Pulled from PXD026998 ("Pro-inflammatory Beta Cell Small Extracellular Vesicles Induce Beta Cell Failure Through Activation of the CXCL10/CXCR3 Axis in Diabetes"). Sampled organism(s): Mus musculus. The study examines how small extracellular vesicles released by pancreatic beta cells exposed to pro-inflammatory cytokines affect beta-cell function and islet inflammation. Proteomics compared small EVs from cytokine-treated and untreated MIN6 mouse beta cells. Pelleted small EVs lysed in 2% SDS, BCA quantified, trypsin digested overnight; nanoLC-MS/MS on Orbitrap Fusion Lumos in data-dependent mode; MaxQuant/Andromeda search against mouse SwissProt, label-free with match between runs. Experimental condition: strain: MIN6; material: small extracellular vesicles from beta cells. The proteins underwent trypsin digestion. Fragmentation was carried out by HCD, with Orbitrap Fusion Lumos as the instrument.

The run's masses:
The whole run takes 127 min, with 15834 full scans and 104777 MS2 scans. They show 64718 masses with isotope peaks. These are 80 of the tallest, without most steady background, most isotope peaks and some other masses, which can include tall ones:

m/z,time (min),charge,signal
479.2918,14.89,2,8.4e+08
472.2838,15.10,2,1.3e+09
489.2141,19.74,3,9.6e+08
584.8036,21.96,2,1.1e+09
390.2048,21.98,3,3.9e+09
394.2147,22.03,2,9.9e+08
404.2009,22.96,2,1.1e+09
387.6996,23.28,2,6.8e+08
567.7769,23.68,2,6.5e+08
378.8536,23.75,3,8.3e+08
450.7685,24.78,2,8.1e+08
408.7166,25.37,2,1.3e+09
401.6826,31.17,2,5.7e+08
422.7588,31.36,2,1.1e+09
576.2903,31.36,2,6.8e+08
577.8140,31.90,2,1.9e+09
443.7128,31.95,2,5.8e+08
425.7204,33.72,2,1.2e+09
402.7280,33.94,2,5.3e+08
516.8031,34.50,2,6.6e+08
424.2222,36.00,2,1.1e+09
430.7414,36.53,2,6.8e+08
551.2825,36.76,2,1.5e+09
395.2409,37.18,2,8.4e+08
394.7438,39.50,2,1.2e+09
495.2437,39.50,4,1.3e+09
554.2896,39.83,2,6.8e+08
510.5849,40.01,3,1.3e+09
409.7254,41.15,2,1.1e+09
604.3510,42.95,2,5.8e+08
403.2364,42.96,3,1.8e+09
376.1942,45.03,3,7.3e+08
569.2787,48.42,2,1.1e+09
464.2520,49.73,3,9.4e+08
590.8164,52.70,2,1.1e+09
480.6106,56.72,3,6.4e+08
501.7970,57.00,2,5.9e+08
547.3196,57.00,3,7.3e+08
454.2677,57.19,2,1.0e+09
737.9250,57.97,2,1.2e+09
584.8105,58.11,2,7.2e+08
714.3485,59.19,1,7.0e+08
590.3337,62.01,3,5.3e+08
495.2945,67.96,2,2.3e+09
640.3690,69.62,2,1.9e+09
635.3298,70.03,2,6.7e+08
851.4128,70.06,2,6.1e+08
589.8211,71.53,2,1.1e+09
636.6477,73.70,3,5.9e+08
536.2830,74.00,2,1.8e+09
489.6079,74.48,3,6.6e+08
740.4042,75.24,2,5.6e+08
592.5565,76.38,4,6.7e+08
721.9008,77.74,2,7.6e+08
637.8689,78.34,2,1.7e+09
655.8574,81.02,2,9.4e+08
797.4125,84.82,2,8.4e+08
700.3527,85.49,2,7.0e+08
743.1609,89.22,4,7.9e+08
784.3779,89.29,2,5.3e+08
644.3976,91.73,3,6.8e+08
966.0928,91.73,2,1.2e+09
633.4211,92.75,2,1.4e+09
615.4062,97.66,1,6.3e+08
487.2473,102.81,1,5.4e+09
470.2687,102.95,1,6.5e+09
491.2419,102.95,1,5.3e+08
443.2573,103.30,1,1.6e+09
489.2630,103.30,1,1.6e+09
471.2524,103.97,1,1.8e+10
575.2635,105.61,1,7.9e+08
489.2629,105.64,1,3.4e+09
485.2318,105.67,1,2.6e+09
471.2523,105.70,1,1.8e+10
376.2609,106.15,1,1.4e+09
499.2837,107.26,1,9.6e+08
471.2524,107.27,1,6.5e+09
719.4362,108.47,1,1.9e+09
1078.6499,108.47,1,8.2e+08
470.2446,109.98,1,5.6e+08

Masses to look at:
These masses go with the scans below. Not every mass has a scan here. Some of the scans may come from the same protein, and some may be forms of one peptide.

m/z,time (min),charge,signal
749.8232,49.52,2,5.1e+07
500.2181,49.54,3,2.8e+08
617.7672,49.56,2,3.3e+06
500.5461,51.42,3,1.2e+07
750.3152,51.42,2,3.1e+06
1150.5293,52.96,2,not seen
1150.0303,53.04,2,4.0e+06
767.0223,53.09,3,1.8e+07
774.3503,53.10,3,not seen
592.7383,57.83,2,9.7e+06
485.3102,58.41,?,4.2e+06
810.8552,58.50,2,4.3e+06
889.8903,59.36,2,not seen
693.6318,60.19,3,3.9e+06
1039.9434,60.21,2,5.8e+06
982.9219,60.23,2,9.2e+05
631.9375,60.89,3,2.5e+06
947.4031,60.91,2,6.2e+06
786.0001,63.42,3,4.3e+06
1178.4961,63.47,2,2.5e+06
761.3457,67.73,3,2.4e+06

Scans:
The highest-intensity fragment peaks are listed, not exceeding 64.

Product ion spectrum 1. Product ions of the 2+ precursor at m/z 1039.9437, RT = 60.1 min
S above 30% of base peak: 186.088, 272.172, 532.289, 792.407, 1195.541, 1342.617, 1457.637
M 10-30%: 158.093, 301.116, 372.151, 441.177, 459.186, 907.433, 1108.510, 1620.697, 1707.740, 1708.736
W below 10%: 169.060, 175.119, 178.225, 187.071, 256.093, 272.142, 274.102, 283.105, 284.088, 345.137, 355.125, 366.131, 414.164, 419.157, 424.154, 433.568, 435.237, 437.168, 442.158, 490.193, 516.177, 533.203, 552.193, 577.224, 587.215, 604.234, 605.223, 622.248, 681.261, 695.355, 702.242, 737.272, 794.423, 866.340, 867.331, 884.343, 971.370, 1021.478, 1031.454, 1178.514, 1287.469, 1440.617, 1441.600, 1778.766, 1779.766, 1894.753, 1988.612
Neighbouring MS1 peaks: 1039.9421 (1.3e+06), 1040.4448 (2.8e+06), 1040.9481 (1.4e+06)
Candidate sequences:
1. NADASYDFSSNDPYPYPR 0.99
Labelled peaks: 158.093 [a2], 169.060 [b2-NH3], 175.119 [y1], 186.088 [b2], 187.071 [internal AD], 256.093 [internal DAS-H2O], 272.172 [y2], 274.102 [internal DAS], 283.105 [b3-H2O], 284.088 [b3-NH3], 301.116 [b3], 355.125 [b4-NH3], 366.131 [internal SYD], 372.151 [b4], 414.164 [internal SNDP], 435.237 [y3], 437.168 [internal DASY], 441.177 [b5-H2O], 442.158 [b5-NH3], 459.186 [b5], 490.193 [internal NDPY], 532.289 [y4], 604.234 [b6-H2O], 605.223 [b6-NH3], 622.248 [b6], 695.355 [y5], 737.272 [b7], 792.407 [y6], 866.340 [b8-H2O], 884.343 [b8], 907.433 [y7], 971.370 [b9], 1021.478 [y8], 1108.510 [y9], 1178.514 [y10-NH3], 1195.541 [y10], 1287.469 [b12], 1342.617 [y11], 1440.617 [y12-NH3], 1457.637 [y12], 1620.697 [y13], 1707.740 [y14], 1708.736 [y14 13C], 1778.766 [y15], 1779.766 [y15 13C]

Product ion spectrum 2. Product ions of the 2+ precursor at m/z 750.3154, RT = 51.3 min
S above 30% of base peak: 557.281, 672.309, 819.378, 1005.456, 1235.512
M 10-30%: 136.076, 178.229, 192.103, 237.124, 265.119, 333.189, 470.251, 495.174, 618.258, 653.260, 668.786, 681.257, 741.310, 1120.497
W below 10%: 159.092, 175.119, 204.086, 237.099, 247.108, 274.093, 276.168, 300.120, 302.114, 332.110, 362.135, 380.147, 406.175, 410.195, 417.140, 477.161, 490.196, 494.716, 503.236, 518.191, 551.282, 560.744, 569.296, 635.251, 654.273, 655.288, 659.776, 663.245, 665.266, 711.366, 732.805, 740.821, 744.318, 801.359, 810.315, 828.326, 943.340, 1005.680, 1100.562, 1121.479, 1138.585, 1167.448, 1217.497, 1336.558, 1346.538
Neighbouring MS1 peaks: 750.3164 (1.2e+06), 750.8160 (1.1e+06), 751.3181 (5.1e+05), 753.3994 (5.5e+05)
Candidate sequences:
1. YTDDWFN[+0.9840]SHGTR 0.99
Labelled peaks: 136.076 [immonium Y], 159.092 [immonium W], 175.119 [y1], 237.124 [a2], 247.108 [b2-H2O], 265.119 [b2], 276.168 [y2], 302.114 [internal DW], 332.110 [internal TDD], 333.189 [y3], 362.135 [b3-H2O], 380.147 [b3], 410.195 [y7++], 417.140 [internal DDW], 470.251 [y4], 477.161 [b4-H2O], 494.716 [y8-NH3++], 495.174 [b4], 503.236 [y8++], 518.191 [internal TDDW], 557.281 [y5], 560.744 [y9++], 618.258 [y10++], 653.260 [a5], 655.288 [y6-NH3], 659.776 [y11-H2O++], 668.786 [y11++], 672.309 [y6], 681.257 [b5], 741.310 [precursor-H2O++], 801.359 [y7-H2O], 810.315 [b6-H2O], 819.378 [y7], 828.326 [b6], 943.340 [b7], 1005.456 [y8], 1120.497 [y9], 1167.448 [b9], 1217.497 [y10-H2O], 1235.512 [y10], 1336.558 [y11]

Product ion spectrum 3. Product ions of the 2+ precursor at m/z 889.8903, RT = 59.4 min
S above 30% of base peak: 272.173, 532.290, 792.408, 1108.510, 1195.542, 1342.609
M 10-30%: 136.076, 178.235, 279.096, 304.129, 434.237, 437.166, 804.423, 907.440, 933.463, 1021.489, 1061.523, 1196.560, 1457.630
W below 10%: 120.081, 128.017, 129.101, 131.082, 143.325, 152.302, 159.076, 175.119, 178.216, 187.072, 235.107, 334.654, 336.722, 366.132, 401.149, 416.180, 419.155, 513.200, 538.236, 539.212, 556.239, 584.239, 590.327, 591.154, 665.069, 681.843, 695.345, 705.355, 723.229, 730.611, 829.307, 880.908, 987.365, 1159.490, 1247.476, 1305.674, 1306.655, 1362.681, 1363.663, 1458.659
Against scan 1, the neutral mass is about 300.11 Da lighter. Recurring here: scan 1's y5, y6, y7, y8, y9, y10, y11 and y12. Moved by the same mass: that scan's b5 to 159.076 (b2 here), b7 to 437.166 (b4 here), b8 to 584.239 (b5 here), b12 to 987.365 (b9 here).
Candidate sequences:
1. ASYDFSSNDPYPYPR 0.99
Labelled peaks: 120.081 [immonium F], 131.082 [a2], 136.076 [immonium Y], 159.076 [b2], 175.119 [y1], 235.107 [internal FS], 272.173 [y2], 279.096 [internal YD], 304.129 [b3-H2O], 366.132 [internal SYD], 419.155 [b4-H2O], 437.166 [b4], 513.200 [internal SYDF], 532.290 [y4], 556.239 [a5], 584.239 [b5], 695.345 [y5], 792.408 [y6], 907.440 [y7], 987.365 [b9], 1021.489 [y8], 1108.510 [y9], 1195.542 [y10], 1247.476 [b11], 1342.609 [y11], 1457.630 [y12]

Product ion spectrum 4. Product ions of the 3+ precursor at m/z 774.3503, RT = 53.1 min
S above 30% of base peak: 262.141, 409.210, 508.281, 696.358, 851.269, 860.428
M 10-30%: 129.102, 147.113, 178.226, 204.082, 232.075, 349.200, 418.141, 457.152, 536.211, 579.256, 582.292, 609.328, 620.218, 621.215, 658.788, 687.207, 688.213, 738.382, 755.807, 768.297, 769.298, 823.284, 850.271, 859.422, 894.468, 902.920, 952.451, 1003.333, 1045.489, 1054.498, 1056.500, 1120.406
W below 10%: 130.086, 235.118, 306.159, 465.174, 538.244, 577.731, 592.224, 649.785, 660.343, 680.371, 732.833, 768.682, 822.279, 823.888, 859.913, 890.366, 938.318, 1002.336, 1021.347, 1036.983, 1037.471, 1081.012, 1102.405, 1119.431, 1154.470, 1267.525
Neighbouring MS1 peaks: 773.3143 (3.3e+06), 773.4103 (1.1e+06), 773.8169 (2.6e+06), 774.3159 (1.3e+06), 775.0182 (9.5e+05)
Candidate sequences: unassigned

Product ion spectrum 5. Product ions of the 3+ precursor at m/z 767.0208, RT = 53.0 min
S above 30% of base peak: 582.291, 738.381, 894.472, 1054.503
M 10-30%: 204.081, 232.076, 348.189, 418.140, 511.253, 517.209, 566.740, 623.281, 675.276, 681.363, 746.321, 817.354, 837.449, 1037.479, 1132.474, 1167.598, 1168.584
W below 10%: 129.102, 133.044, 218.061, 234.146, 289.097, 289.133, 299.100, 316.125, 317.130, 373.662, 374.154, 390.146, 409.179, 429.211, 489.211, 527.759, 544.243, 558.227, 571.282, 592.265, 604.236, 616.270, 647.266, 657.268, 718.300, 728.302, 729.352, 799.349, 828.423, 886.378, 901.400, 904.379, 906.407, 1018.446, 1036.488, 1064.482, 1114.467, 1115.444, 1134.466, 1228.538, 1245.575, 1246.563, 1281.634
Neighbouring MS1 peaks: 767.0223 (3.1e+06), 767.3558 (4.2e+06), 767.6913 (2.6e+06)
Candidate sequences:
1. C[+57.0215]AGEVSAAASNNIC[+57.0215]GVGVAYNSK 0.99
Labelled peaks: 129.102 [y1-H2O], 133.044 [a1], 204.081 [a2], 218.061 [internal C[+57.0215]G], 232.076 [b2], 234.146 [y2], 289.097 [b3], 316.125 [internal SNN], 317.130 [internal C[+57.0215]GV], 348.189 [y3], 390.146 [a4], 418.140 [b4], 429.211 [internal SNNI], 489.211 [a5], 511.253 [y4], 517.209 [b5], 527.759 [y10++], 582.291 [y5], 657.268 [b7-H2O], 675.276 [b7], 681.363 [y6], 728.302 [b8-H2O], 738.381 [y7], 746.321 [b8], 799.349 [b9-H2O], 817.354 [b9], 837.449 [y8], 886.378 [b10-H2O], 894.472 [y9], 904.379 [b10], 1036.488 [y10-H2O], 1037.479 [y10-NH3], 1054.503 [y10], 1114.467 [b12-H2O], 1115.444 [b12-NH3], 1132.474 [b12], 1167.598 [y11], 1228.538 [b13-NH3], 1281.634 [y12]

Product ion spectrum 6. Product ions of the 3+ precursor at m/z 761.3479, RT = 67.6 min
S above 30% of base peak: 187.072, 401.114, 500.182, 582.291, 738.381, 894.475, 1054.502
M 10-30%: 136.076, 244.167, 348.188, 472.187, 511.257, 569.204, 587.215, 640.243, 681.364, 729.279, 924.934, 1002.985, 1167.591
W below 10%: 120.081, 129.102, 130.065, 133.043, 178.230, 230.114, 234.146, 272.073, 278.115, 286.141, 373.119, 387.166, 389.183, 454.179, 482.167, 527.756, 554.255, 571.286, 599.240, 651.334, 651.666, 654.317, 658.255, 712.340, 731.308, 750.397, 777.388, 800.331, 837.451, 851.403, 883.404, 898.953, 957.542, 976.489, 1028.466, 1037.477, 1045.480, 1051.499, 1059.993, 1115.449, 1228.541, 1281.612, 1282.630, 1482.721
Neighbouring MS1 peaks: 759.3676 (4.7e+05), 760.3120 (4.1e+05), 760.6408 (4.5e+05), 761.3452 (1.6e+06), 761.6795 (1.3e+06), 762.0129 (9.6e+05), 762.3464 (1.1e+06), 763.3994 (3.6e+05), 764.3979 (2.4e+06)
Relative to scan 5, this peptide measures about 17.02 Da lighter. Recurring here: scan 5's y6, y7, y8, y9, y10, y10++, y11 and y12. Shifted by that mass: scan 5's b3 to 272.073, b4 to 401.114, b5 to 500.182, b7 to 658.255, b9 to 800.331.
Candidate sequences:
1. C[+39.9949]AGEVSAAASNNIC[+57.0215]GVGVAYNSK 0.70
Labelled peaks: 129.102 [y1-H2O], 133.043 [immonium C(cam)], 136.076 [immonium Y], 187.072 [internal GE], 230.114 [internal SAA], 234.146 [y2], 272.073 [b3], 278.115 [internal YN], 286.141 [internal GEV], 348.188 [y3], 373.119 [a4], 387.166 [internal ASNN], 401.114 [b4], 472.187 [a5], 482.167 [b5-H2O], 500.182 [b5], 511.257 [y4], 527.756 [y10++], 569.204 [b6-H2O], 582.291 [y5], 587.215 [b6], 640.243 [b7-H2O], 658.255 [b7], 681.364 [y6], 729.279 [b8], 738.381 [y7], 777.388 [y15++], 800.331 [b9], 837.451 [y8], 883.404 [y18-NH3++], 894.475 [y9], 1037.477 [y10-NH3], 1054.502 [y10], 1115.449 [b12], 1167.591 [y11], 1228.541 [b13], 1281.612 [y12], 1482.721 [y14]

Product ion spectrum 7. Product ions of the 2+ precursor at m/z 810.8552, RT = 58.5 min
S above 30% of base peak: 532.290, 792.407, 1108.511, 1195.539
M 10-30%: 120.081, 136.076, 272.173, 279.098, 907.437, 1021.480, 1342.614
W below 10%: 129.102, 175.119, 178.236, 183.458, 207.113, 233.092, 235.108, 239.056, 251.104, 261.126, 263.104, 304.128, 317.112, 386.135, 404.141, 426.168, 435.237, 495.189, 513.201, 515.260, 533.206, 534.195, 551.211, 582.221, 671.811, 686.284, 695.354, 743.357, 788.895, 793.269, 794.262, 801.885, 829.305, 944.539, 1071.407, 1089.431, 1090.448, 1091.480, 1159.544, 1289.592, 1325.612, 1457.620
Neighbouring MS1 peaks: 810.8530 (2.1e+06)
Compared with scan 3, this peptide measures about 158.07 Da lighter. The peaks in common include scan 3's y4, y5, y6, y7, y8, y9, y10 and y11. Moved by the same mass: that scan's b4 to 279.098 (b2 here), b5 to 426.168 (b3 here), b9 to 829.305 (b7 here).
Candidate sequences:
1. YDFSSNDPYPYPR 0.99
Labelled peaks: 120.081 [immonium F], 136.076 [immonium Y], 175.119 [y1], 207.113 [internal FS-CO], 235.108 [internal FS], 251.104 [a2], 261.126 [internal PY], 263.104 [internal DF], 272.173 [y2], 279.098 [b2], 317.112 [internal SND], 404.141 [internal SSND], 426.168 [b3], 435.237 [y3], 495.189 [b4-H2O], 513.201 [b4], 515.260 [y4-NH3], 532.290 [y4], 582.221 [b5-H2O], 671.811 [y11++], 695.354 [y5], 792.407 [y6], 829.305 [b7], 907.437 [y7], 1021.480 [y8], 1071.407 [b9-H2O], 1089.431 [b9], 1091.480 [y9-NH3], 1108.511 [y9], 1195.539 [y10], 1342.614 [y11]

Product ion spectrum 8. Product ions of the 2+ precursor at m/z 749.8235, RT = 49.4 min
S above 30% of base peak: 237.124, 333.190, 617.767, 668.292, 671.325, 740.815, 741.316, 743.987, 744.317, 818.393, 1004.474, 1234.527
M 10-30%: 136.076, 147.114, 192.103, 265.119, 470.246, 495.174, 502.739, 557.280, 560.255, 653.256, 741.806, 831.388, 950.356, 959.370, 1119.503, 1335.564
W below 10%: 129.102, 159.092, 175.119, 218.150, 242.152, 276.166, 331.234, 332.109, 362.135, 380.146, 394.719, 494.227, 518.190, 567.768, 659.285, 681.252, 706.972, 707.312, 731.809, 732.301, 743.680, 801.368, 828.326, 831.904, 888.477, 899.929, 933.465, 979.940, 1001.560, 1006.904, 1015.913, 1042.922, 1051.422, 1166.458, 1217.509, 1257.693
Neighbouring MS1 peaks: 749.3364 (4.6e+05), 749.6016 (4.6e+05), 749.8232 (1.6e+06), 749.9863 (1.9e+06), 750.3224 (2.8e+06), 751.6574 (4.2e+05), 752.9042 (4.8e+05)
Against scan 2, the neutral mass is about 0.98 Da lighter. The peaks in common include that scan's b4, b5, b6, y1, y2, y3, y4 and y5. Moved by the same mass, divided by the ion's charge: scan 2's b9 to 1166.458, y6 to 671.325, y7 to 818.393, y8 to 1004.474, y8++ to 502.739.
Candidate sequences:
1. YTDDWFNSHGTR 0.99
Labelled peaks: 136.076 [immonium Y], 159.092 [immonium W], 175.119 [y1], 237.124 [a2], 265.119 [b2], 276.166 [y2], 332.109 [internal TDD], 333.190 [y3], 362.135 [b3-H2O], 380.146 [b3], 470.246 [y4], 494.227 [y8-NH3++], 495.174 [b4], 502.739 [y8++], 518.190 [internal TDDW], 557.280 [y5], 560.255 [y9++], 617.767 [y10++], 653.256 [a5], 659.285 [y11-H2O++], 668.292 [y11++], 671.325 [y6], 681.252 [b5], 740.815 [precursor-H2O++], 741.316 [precursor-NH3++], 801.368 [y7-NH3], 818.393 [y7], 828.326 [b6], 1004.474 [y8], 1119.503 [y9], 1166.458 [b9], 1217.509 [y10-NH3], 1234.527 [y10], 1335.564 [y11]

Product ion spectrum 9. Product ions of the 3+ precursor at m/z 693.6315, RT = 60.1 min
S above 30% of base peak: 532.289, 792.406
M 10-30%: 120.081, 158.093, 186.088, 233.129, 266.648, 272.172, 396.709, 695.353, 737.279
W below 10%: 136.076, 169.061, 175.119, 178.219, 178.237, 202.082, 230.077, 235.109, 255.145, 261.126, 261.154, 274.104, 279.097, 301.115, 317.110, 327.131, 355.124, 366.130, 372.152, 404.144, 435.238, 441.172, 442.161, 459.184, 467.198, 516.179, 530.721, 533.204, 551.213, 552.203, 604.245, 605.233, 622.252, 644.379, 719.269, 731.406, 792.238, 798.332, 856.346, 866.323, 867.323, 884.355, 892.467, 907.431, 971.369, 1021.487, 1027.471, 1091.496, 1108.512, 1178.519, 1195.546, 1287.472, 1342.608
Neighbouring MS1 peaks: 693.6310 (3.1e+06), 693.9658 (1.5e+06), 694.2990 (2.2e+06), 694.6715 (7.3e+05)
Same neutral mass as scan 1, in a different charge state and at about the same time. Recurring here: that scan's y4, y5, y6, y7, y8, y9, y10 and y11.
Candidate sequences:
1. NADASYDFSSNDPYPYPR 0.99
Labelled peaks: 120.081 [immonium F], 136.076 [immonium Y], 158.093 [a2], 169.061 [b2-NH3], 175.119 [y1], 186.088 [b2], 202.082 [internal SN], 230.077 [internal ND], 233.129 [internal PY-CO], 235.109 [internal FS], 255.145 [y2-NH3], 261.126 [internal PY], 266.648 [y4++], 272.172 [y2], 274.104 [internal DAS], 279.097 [internal YD], 301.115 [b3], 317.110 [internal SND], 327.131 [internal NDP], 355.124 [b4-NH3], 366.130 [internal SYD], 372.152 [b4], 396.709 [y6++], 404.144 [internal SSND], 435.238 [y3], 441.172 [b5-H2O], 442.161 [b5-NH3], 459.184 [b5], 532.289 [y4], 604.245 [b6-H2O], 622.252 [b6], 695.353 [y5], 719.269 [b7-H2O], 737.279 [b7], 792.406 [y6], 856.346 [a8], 866.323 [b8-H2O], 867.323 [b8-NH3], 884.355 [b8], 907.431 [y7], 971.369 [b9], 1021.487 [y8], 1091.496 [y9-NH3], 1108.512 [y9], 1178.519 [y10-NH3], 1195.546 [y10], 1287.472 [b12], 1342.608 [y11]

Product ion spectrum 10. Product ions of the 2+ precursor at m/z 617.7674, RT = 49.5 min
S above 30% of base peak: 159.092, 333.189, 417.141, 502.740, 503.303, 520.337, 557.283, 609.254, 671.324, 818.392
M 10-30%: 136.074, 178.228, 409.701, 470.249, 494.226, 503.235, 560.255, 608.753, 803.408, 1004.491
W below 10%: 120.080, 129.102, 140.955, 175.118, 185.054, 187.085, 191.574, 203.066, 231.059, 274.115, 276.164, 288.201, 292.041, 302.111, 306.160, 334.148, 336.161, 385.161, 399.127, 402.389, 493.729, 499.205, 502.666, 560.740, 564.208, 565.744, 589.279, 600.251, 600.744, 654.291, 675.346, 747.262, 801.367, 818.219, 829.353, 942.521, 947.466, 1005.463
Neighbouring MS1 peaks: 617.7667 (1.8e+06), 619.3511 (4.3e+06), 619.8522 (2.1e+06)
Compared with scan 8, the neutral mass is about 264.11 Da lighter. Shared peaks include scan 8's y2, y3, y4, y5, y6, y7, y8++ and y9++. Shifted by that mass: that scan's b4 to 231.059 (b2 here), b5 to 417.141 (b3 here), b6 to 564.208 (b4 here).
Candidate sequences:
1. DDWFNSHGTR 0.99
Labelled peaks: 120.080 [immonium F], 159.092 [immonium W], 175.118 [y1], 203.066 [a2], 231.059 [b2], 276.164 [y2], 333.189 [y3], 336.161 [y6++], 399.127 [b3-H2O], 409.701 [y7++], 417.141 [b3], 470.249 [y4], 493.729 [y8-H2O++], 494.226 [y8-NH3++], 502.740 [y8++], 557.283 [y5], 560.255 [y9++], 564.208 [b4], 608.753 [precursor-H2O++], 609.254 [precursor-NH3++], 654.291 [y6-NH3], 671.324 [y6], 747.262 [b6-H2O], 801.367 [y7-NH3], 818.392 [y7]

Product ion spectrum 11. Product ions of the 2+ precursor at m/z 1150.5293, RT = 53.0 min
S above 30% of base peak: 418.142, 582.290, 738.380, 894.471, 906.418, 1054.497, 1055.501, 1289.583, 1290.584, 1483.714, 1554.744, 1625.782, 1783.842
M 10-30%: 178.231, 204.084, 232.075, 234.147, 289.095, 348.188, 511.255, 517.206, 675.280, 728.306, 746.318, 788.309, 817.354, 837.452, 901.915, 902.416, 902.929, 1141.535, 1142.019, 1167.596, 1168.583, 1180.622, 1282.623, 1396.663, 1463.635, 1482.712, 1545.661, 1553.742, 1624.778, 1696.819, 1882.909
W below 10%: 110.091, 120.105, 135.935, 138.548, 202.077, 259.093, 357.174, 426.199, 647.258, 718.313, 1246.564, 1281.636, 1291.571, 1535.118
Candidate sequences:
1. C[+57.0215]AGEVSAAASNN[+0.9840]IC[+57.0215]GVGVAYNSK 0.45
2. C[+57.0215]AGEVSAAASN[+0.9840]NIC[+57.0215]GVGVAYNSK 0.40
Labelled peaks (top candidate): 204.084 [a2], 232.075 [b2], 234.147 [y2], 289.095 [b3], 348.188 [y3], 418.142 [b4], 511.255 [y4], 517.206 [b5], 582.290 [y5], 675.280 [b7], 728.306 [b8-H2O], 738.380 [y7], 746.318 [b8], 817.354 [b9], 837.452 [y8], 894.471 [y9], 1054.497 [y10], 1055.501 [y10 13C], 1141.535 [precursor-H2O++], 1142.019 [precursor-NH3++], 1167.596 [y11], 1246.564 [b13], 1282.623 [y12], 1396.663 [y13], 1483.714 [y14], 1545.661 [b16-NH3], 1554.744 [y15], 1625.782 [y16], 1696.819 [y17], 1783.842 [y18], 1882.909 [y19]

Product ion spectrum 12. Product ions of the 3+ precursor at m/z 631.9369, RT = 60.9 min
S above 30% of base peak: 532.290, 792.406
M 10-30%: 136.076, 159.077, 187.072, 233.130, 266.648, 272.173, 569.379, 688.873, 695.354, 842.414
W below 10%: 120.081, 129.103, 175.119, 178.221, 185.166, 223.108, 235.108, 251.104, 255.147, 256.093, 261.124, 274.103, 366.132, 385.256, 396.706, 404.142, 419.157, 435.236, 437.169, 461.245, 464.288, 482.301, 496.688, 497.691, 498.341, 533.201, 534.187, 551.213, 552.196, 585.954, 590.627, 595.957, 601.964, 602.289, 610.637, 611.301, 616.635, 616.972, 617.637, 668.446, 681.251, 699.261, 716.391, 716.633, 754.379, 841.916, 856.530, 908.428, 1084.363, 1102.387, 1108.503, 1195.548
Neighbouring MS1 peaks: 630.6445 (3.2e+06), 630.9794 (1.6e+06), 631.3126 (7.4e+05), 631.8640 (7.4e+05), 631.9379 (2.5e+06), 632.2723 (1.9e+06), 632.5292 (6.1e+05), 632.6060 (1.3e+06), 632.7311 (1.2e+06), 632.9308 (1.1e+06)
Against scan 3, this peptide measures about 115.02 Da heavier. Recurring here: scan 3's y1, y2, y4, y5, y6, y9 and y10. Shifted by that mass: scan 3's b2 to 274.103 (b3 here), b4 to 552.196 (b5 here), b5 to 699.261 (b6 here), b9 to 1102.387 (b10 here).
Candidate sequences:
1. DASYDFSSNDPYPYPR 0.99
Labelled peaks: 120.081 [immonium F], 136.076 [immonium Y], 159.077 [a2], 175.119 [y1], 187.072 [b2], 223.108 [internal SY-CO], 233.130 [internal PY-CO], 235.108 [internal FS], 251.104 [internal SY], 255.147 [y2-NH3], 256.093 [b3-H2O], 261.124 [internal PY], 266.648 [y4++], 272.173 [y2], 274.103 [b3], 366.132 [internal SYD], 396.706 [y6++], 404.142 [internal SSND], 419.157 [b4-H2O], 435.236 [y3], 437.169 [b4], 532.290 [y4], 534.187 [b5-H2O], 552.196 [b5], 681.251 [b6-H2O], 695.354 [y5], 699.261 [b6], 792.406 [y6], 1102.387 [b10], 1108.503 [y9], 1195.548 [y10]

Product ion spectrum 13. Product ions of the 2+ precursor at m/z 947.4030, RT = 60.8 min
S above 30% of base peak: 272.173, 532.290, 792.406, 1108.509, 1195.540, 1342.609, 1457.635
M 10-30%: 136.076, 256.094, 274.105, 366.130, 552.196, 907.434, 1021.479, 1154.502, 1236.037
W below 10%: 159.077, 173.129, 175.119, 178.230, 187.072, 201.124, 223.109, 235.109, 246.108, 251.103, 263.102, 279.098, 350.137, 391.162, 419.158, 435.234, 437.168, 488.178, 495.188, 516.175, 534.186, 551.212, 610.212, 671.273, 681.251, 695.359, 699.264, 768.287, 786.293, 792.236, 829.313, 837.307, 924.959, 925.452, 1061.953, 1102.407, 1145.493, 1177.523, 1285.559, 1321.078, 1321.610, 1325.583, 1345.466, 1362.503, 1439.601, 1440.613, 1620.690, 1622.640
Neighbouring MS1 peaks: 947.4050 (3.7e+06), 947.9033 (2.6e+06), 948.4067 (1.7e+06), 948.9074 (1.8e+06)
The same neutral mass as scan 12, at another charge and at about the same time. Shared peaks include scan 12's y1, y2, y3, y4, y5, y6, y9 and y10.
Candidate sequences:
1. DASYDFSSNDPYPYPR 0.99
Labelled peaks: 136.076 [immonium Y], 159.077 [a2], 175.119 [y1], 187.072 [b2], 223.109 [internal SY-CO], 235.109 [internal FS], 246.108 [a3], 251.103 [internal SY], 256.094 [b3-H2O], 263.102 [internal DF], 272.173 [y2], 274.105 [b3], 279.098 [internal YD], 350.137 [internal DFS], 366.130 [internal SYD], 419.158 [b4-H2O], 435.234 [y3], 437.168 [b4], 532.290 [y4], 534.186 [b5-H2O], 552.196 [b5], 671.273 [a6], 681.251 [b6-H2O], 695.359 [y5], 699.264 [b6], 768.287 [b7-H2O], 786.293 [b7], 792.406 [y6], 907.434 [y7], 1021.479 [y8], 1102.407 [b10], 1108.509 [y9], 1177.523 [y10-H2O], 1195.540 [y10], 1325.583 [y11-NH3], 1342.609 [y11], 1362.503 [b12], 1440.613 [y12-NH3], 1457.635 [y12], 1620.690 [y13], 1622.640 [b14]

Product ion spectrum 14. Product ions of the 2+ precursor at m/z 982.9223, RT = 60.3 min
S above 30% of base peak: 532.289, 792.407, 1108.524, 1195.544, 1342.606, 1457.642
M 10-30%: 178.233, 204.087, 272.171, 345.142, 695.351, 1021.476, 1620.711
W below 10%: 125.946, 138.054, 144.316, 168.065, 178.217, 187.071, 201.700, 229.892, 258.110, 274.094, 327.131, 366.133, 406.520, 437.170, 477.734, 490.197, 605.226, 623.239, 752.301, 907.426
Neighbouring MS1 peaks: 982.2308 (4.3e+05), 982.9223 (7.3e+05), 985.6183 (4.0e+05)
Compared with scan 13, this peptide measures about 71.04 Da heavier. The peaks in common include scan 13's y6, y7, y8, y9, y10, y11, y12 and y13. Moved by the same mass: that scan's b2 to 258.110 (b3 here), b3 to 345.142 (b4 here), b5 to 623.239 (b6 here).
Candidate sequences:
1. ADASYDFSSNDPYPYPR 0.99
Labelled peaks: 187.071 [b2], 258.110 [b3], 272.171 [y2], 327.131 [b4-H2O], 345.142 [b4], 366.133 [internal SYD], 437.170 [internal DASY], 490.197 [b5-H2O], 532.289 [y4], 605.226 [b6-H2O], 623.239 [b6], 695.351 [y5], 752.301 [b7-H2O], 792.407 [y6], 907.426 [y7], 1021.476 [y8], 1108.524 [y9], 1195.544 [y10], 1342.606 [y11], 1457.642 [y12], 1620.711 [y13]

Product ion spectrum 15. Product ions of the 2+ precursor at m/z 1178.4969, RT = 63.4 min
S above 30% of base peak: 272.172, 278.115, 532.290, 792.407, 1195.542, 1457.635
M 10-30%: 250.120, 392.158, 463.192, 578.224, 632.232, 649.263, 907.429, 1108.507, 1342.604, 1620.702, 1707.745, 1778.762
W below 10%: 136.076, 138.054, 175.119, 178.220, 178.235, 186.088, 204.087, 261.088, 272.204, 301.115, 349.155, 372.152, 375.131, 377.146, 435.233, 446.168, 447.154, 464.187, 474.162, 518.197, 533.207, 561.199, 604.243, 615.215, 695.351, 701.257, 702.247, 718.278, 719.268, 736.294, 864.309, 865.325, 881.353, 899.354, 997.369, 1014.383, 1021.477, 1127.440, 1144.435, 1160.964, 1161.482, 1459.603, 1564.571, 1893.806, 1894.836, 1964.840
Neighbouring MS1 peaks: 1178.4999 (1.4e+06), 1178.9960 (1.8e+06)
Compared with scan 1, the neutral mass is about 277.11 Da heavier. The peaks in common include scan 1's y8, y9, y10, y11, y12, y13, y14 and y15. Moved by the same mass: that scan's b2 to 463.192 (b4 here), b3 to 578.224 (b5 here), b4 to 649.263 (b6 here), b5 to 736.294 (b7 here), b6 to 899.354 (b8 here).
Candidate sequences:
1. NYNADASYDFSSNDPYPYPR 0.99
Labelled peaks: 136.076 [immonium Y], 175.119 [y1], 186.088 [internal NA], 250.120 [a2], 261.088 [b2-NH3], 272.172 [y2], 278.115 [b2], 301.115 [internal NAD], 372.152 [internal NADA], 375.131 [b3-NH3], 392.158 [b3], 435.233 [y3], 446.168 [b4-NH3], 463.192 [b4], 532.290 [y4], 561.199 [b5-NH3], 578.224 [b5], 632.232 [b6-NH3], 649.263 [b6], 695.351 [y5], 718.278 [b7-H2O], 719.268 [b7-NH3], 736.294 [b7], 792.407 [y6], 881.353 [b8-H2O], 899.354 [b8], 907.429 [y7], 997.369 [b9-NH3], 1014.383 [b9], 1021.477 [y8], 1108.507 [y9], 1144.435 [b10-NH3], 1195.542 [y10], 1342.604 [y11], 1457.635 [y12], 1564.571 [b14], 1620.702 [y13], 1707.745 [y14], 1778.762 [y15], 1893.806 [y16], 1964.840 [y17]

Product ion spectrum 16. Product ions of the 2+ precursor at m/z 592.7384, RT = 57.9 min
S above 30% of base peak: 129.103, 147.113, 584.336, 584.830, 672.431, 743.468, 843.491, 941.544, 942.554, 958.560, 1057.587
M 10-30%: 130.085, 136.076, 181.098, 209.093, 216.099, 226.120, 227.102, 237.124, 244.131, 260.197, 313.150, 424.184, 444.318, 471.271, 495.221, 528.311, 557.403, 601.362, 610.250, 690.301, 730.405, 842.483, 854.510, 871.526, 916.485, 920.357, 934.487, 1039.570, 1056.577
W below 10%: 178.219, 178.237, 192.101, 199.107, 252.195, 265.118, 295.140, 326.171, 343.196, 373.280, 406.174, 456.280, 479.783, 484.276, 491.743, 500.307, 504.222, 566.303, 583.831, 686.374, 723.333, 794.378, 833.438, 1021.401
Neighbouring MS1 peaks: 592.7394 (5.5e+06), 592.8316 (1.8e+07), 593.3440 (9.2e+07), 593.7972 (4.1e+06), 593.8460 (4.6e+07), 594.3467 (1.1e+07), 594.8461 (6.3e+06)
Compared with scan 8, this peptide measures about 314.17 Da lighter. The peaks in common include scan 8's b2. Moved by the same mass: scan 8's y7 to 504.222 (y4 here), y8 to 690.301 (y5 here), y10 to 920.357 (y7 here), y11 to 1021.401 (y8 here).
Candidate sequences:
1. YTDDWFNSH 0.65
Labelled peaks: 136.076 [immonium Y], 237.124 [a2], 265.118 [b2], 504.222 [y4], 690.301 [y5], 920.357 [y7], 1021.401 [y8]

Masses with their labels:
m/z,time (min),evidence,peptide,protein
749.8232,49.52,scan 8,YTDDWFNSHGTR,Pcsk2
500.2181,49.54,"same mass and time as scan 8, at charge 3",YTDDWFNSHGTR,Pcsk2
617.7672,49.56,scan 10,DDWFNSHGTR,Pcsk2
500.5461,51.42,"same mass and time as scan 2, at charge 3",YTDDWFN[+0.9840]SHGTR,Pcsk2
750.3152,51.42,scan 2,YTDDWFN[+0.9840]SHGTR,Pcsk2
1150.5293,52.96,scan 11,C[+57.0215]AGEVSAAASNN[+0.9840]IC[+57.0215]GVGVAYNSK (site uncertain),Pcsk2
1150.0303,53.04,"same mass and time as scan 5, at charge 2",C[+57.0215]AGEVSAAASNNIC[+57.0215]GVGVAYNSK,Pcsk2
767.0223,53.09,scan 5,C[+57.0215]AGEVSAAASNNIC[+57.0215]GVGVAYNSK,Pcsk2
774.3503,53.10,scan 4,unknown,-
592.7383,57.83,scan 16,YTDDWFNSH (uncertain),"Pcsk2, if the peptide is right"
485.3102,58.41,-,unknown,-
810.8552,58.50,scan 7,YDFSSNDPYPYPR,Pcsk2
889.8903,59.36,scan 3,ASYDFSSNDPYPYPR,Pcsk2
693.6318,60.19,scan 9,NADASYDFSSNDPYPYPR,Pcsk2
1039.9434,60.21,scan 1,NADASYDFSSNDPYPYPR,Pcsk2
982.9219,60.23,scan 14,ADASYDFSSNDPYPYPR,Pcsk2
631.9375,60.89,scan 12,DASYDFSSNDPYPYPR,Pcsk2
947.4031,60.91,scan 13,DASYDFSSNDPYPYPR,Pcsk2
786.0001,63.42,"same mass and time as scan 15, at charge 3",NYNADASYDFSSNDPYPYPR,Pcsk2
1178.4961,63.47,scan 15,NYNADASYDFSSNDPYPYPR,Pcsk2
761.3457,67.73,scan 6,C[+39.9949]AGEVSAAASNNIC[+57.0215]GVGVAYNSK (uncertain),"Pcsk2, if the peptide is right"

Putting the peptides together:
- Scans 1, 2, 3, 5, 7, 8, 9, 10, 11, 12, 13, 14 and 15: 9 peptides of Neuroendocrine convertase 2 (Pcsk2, P21661). These scans cover residues 179-233 of its 637 residues. Scans 6 and 16 may belong here too.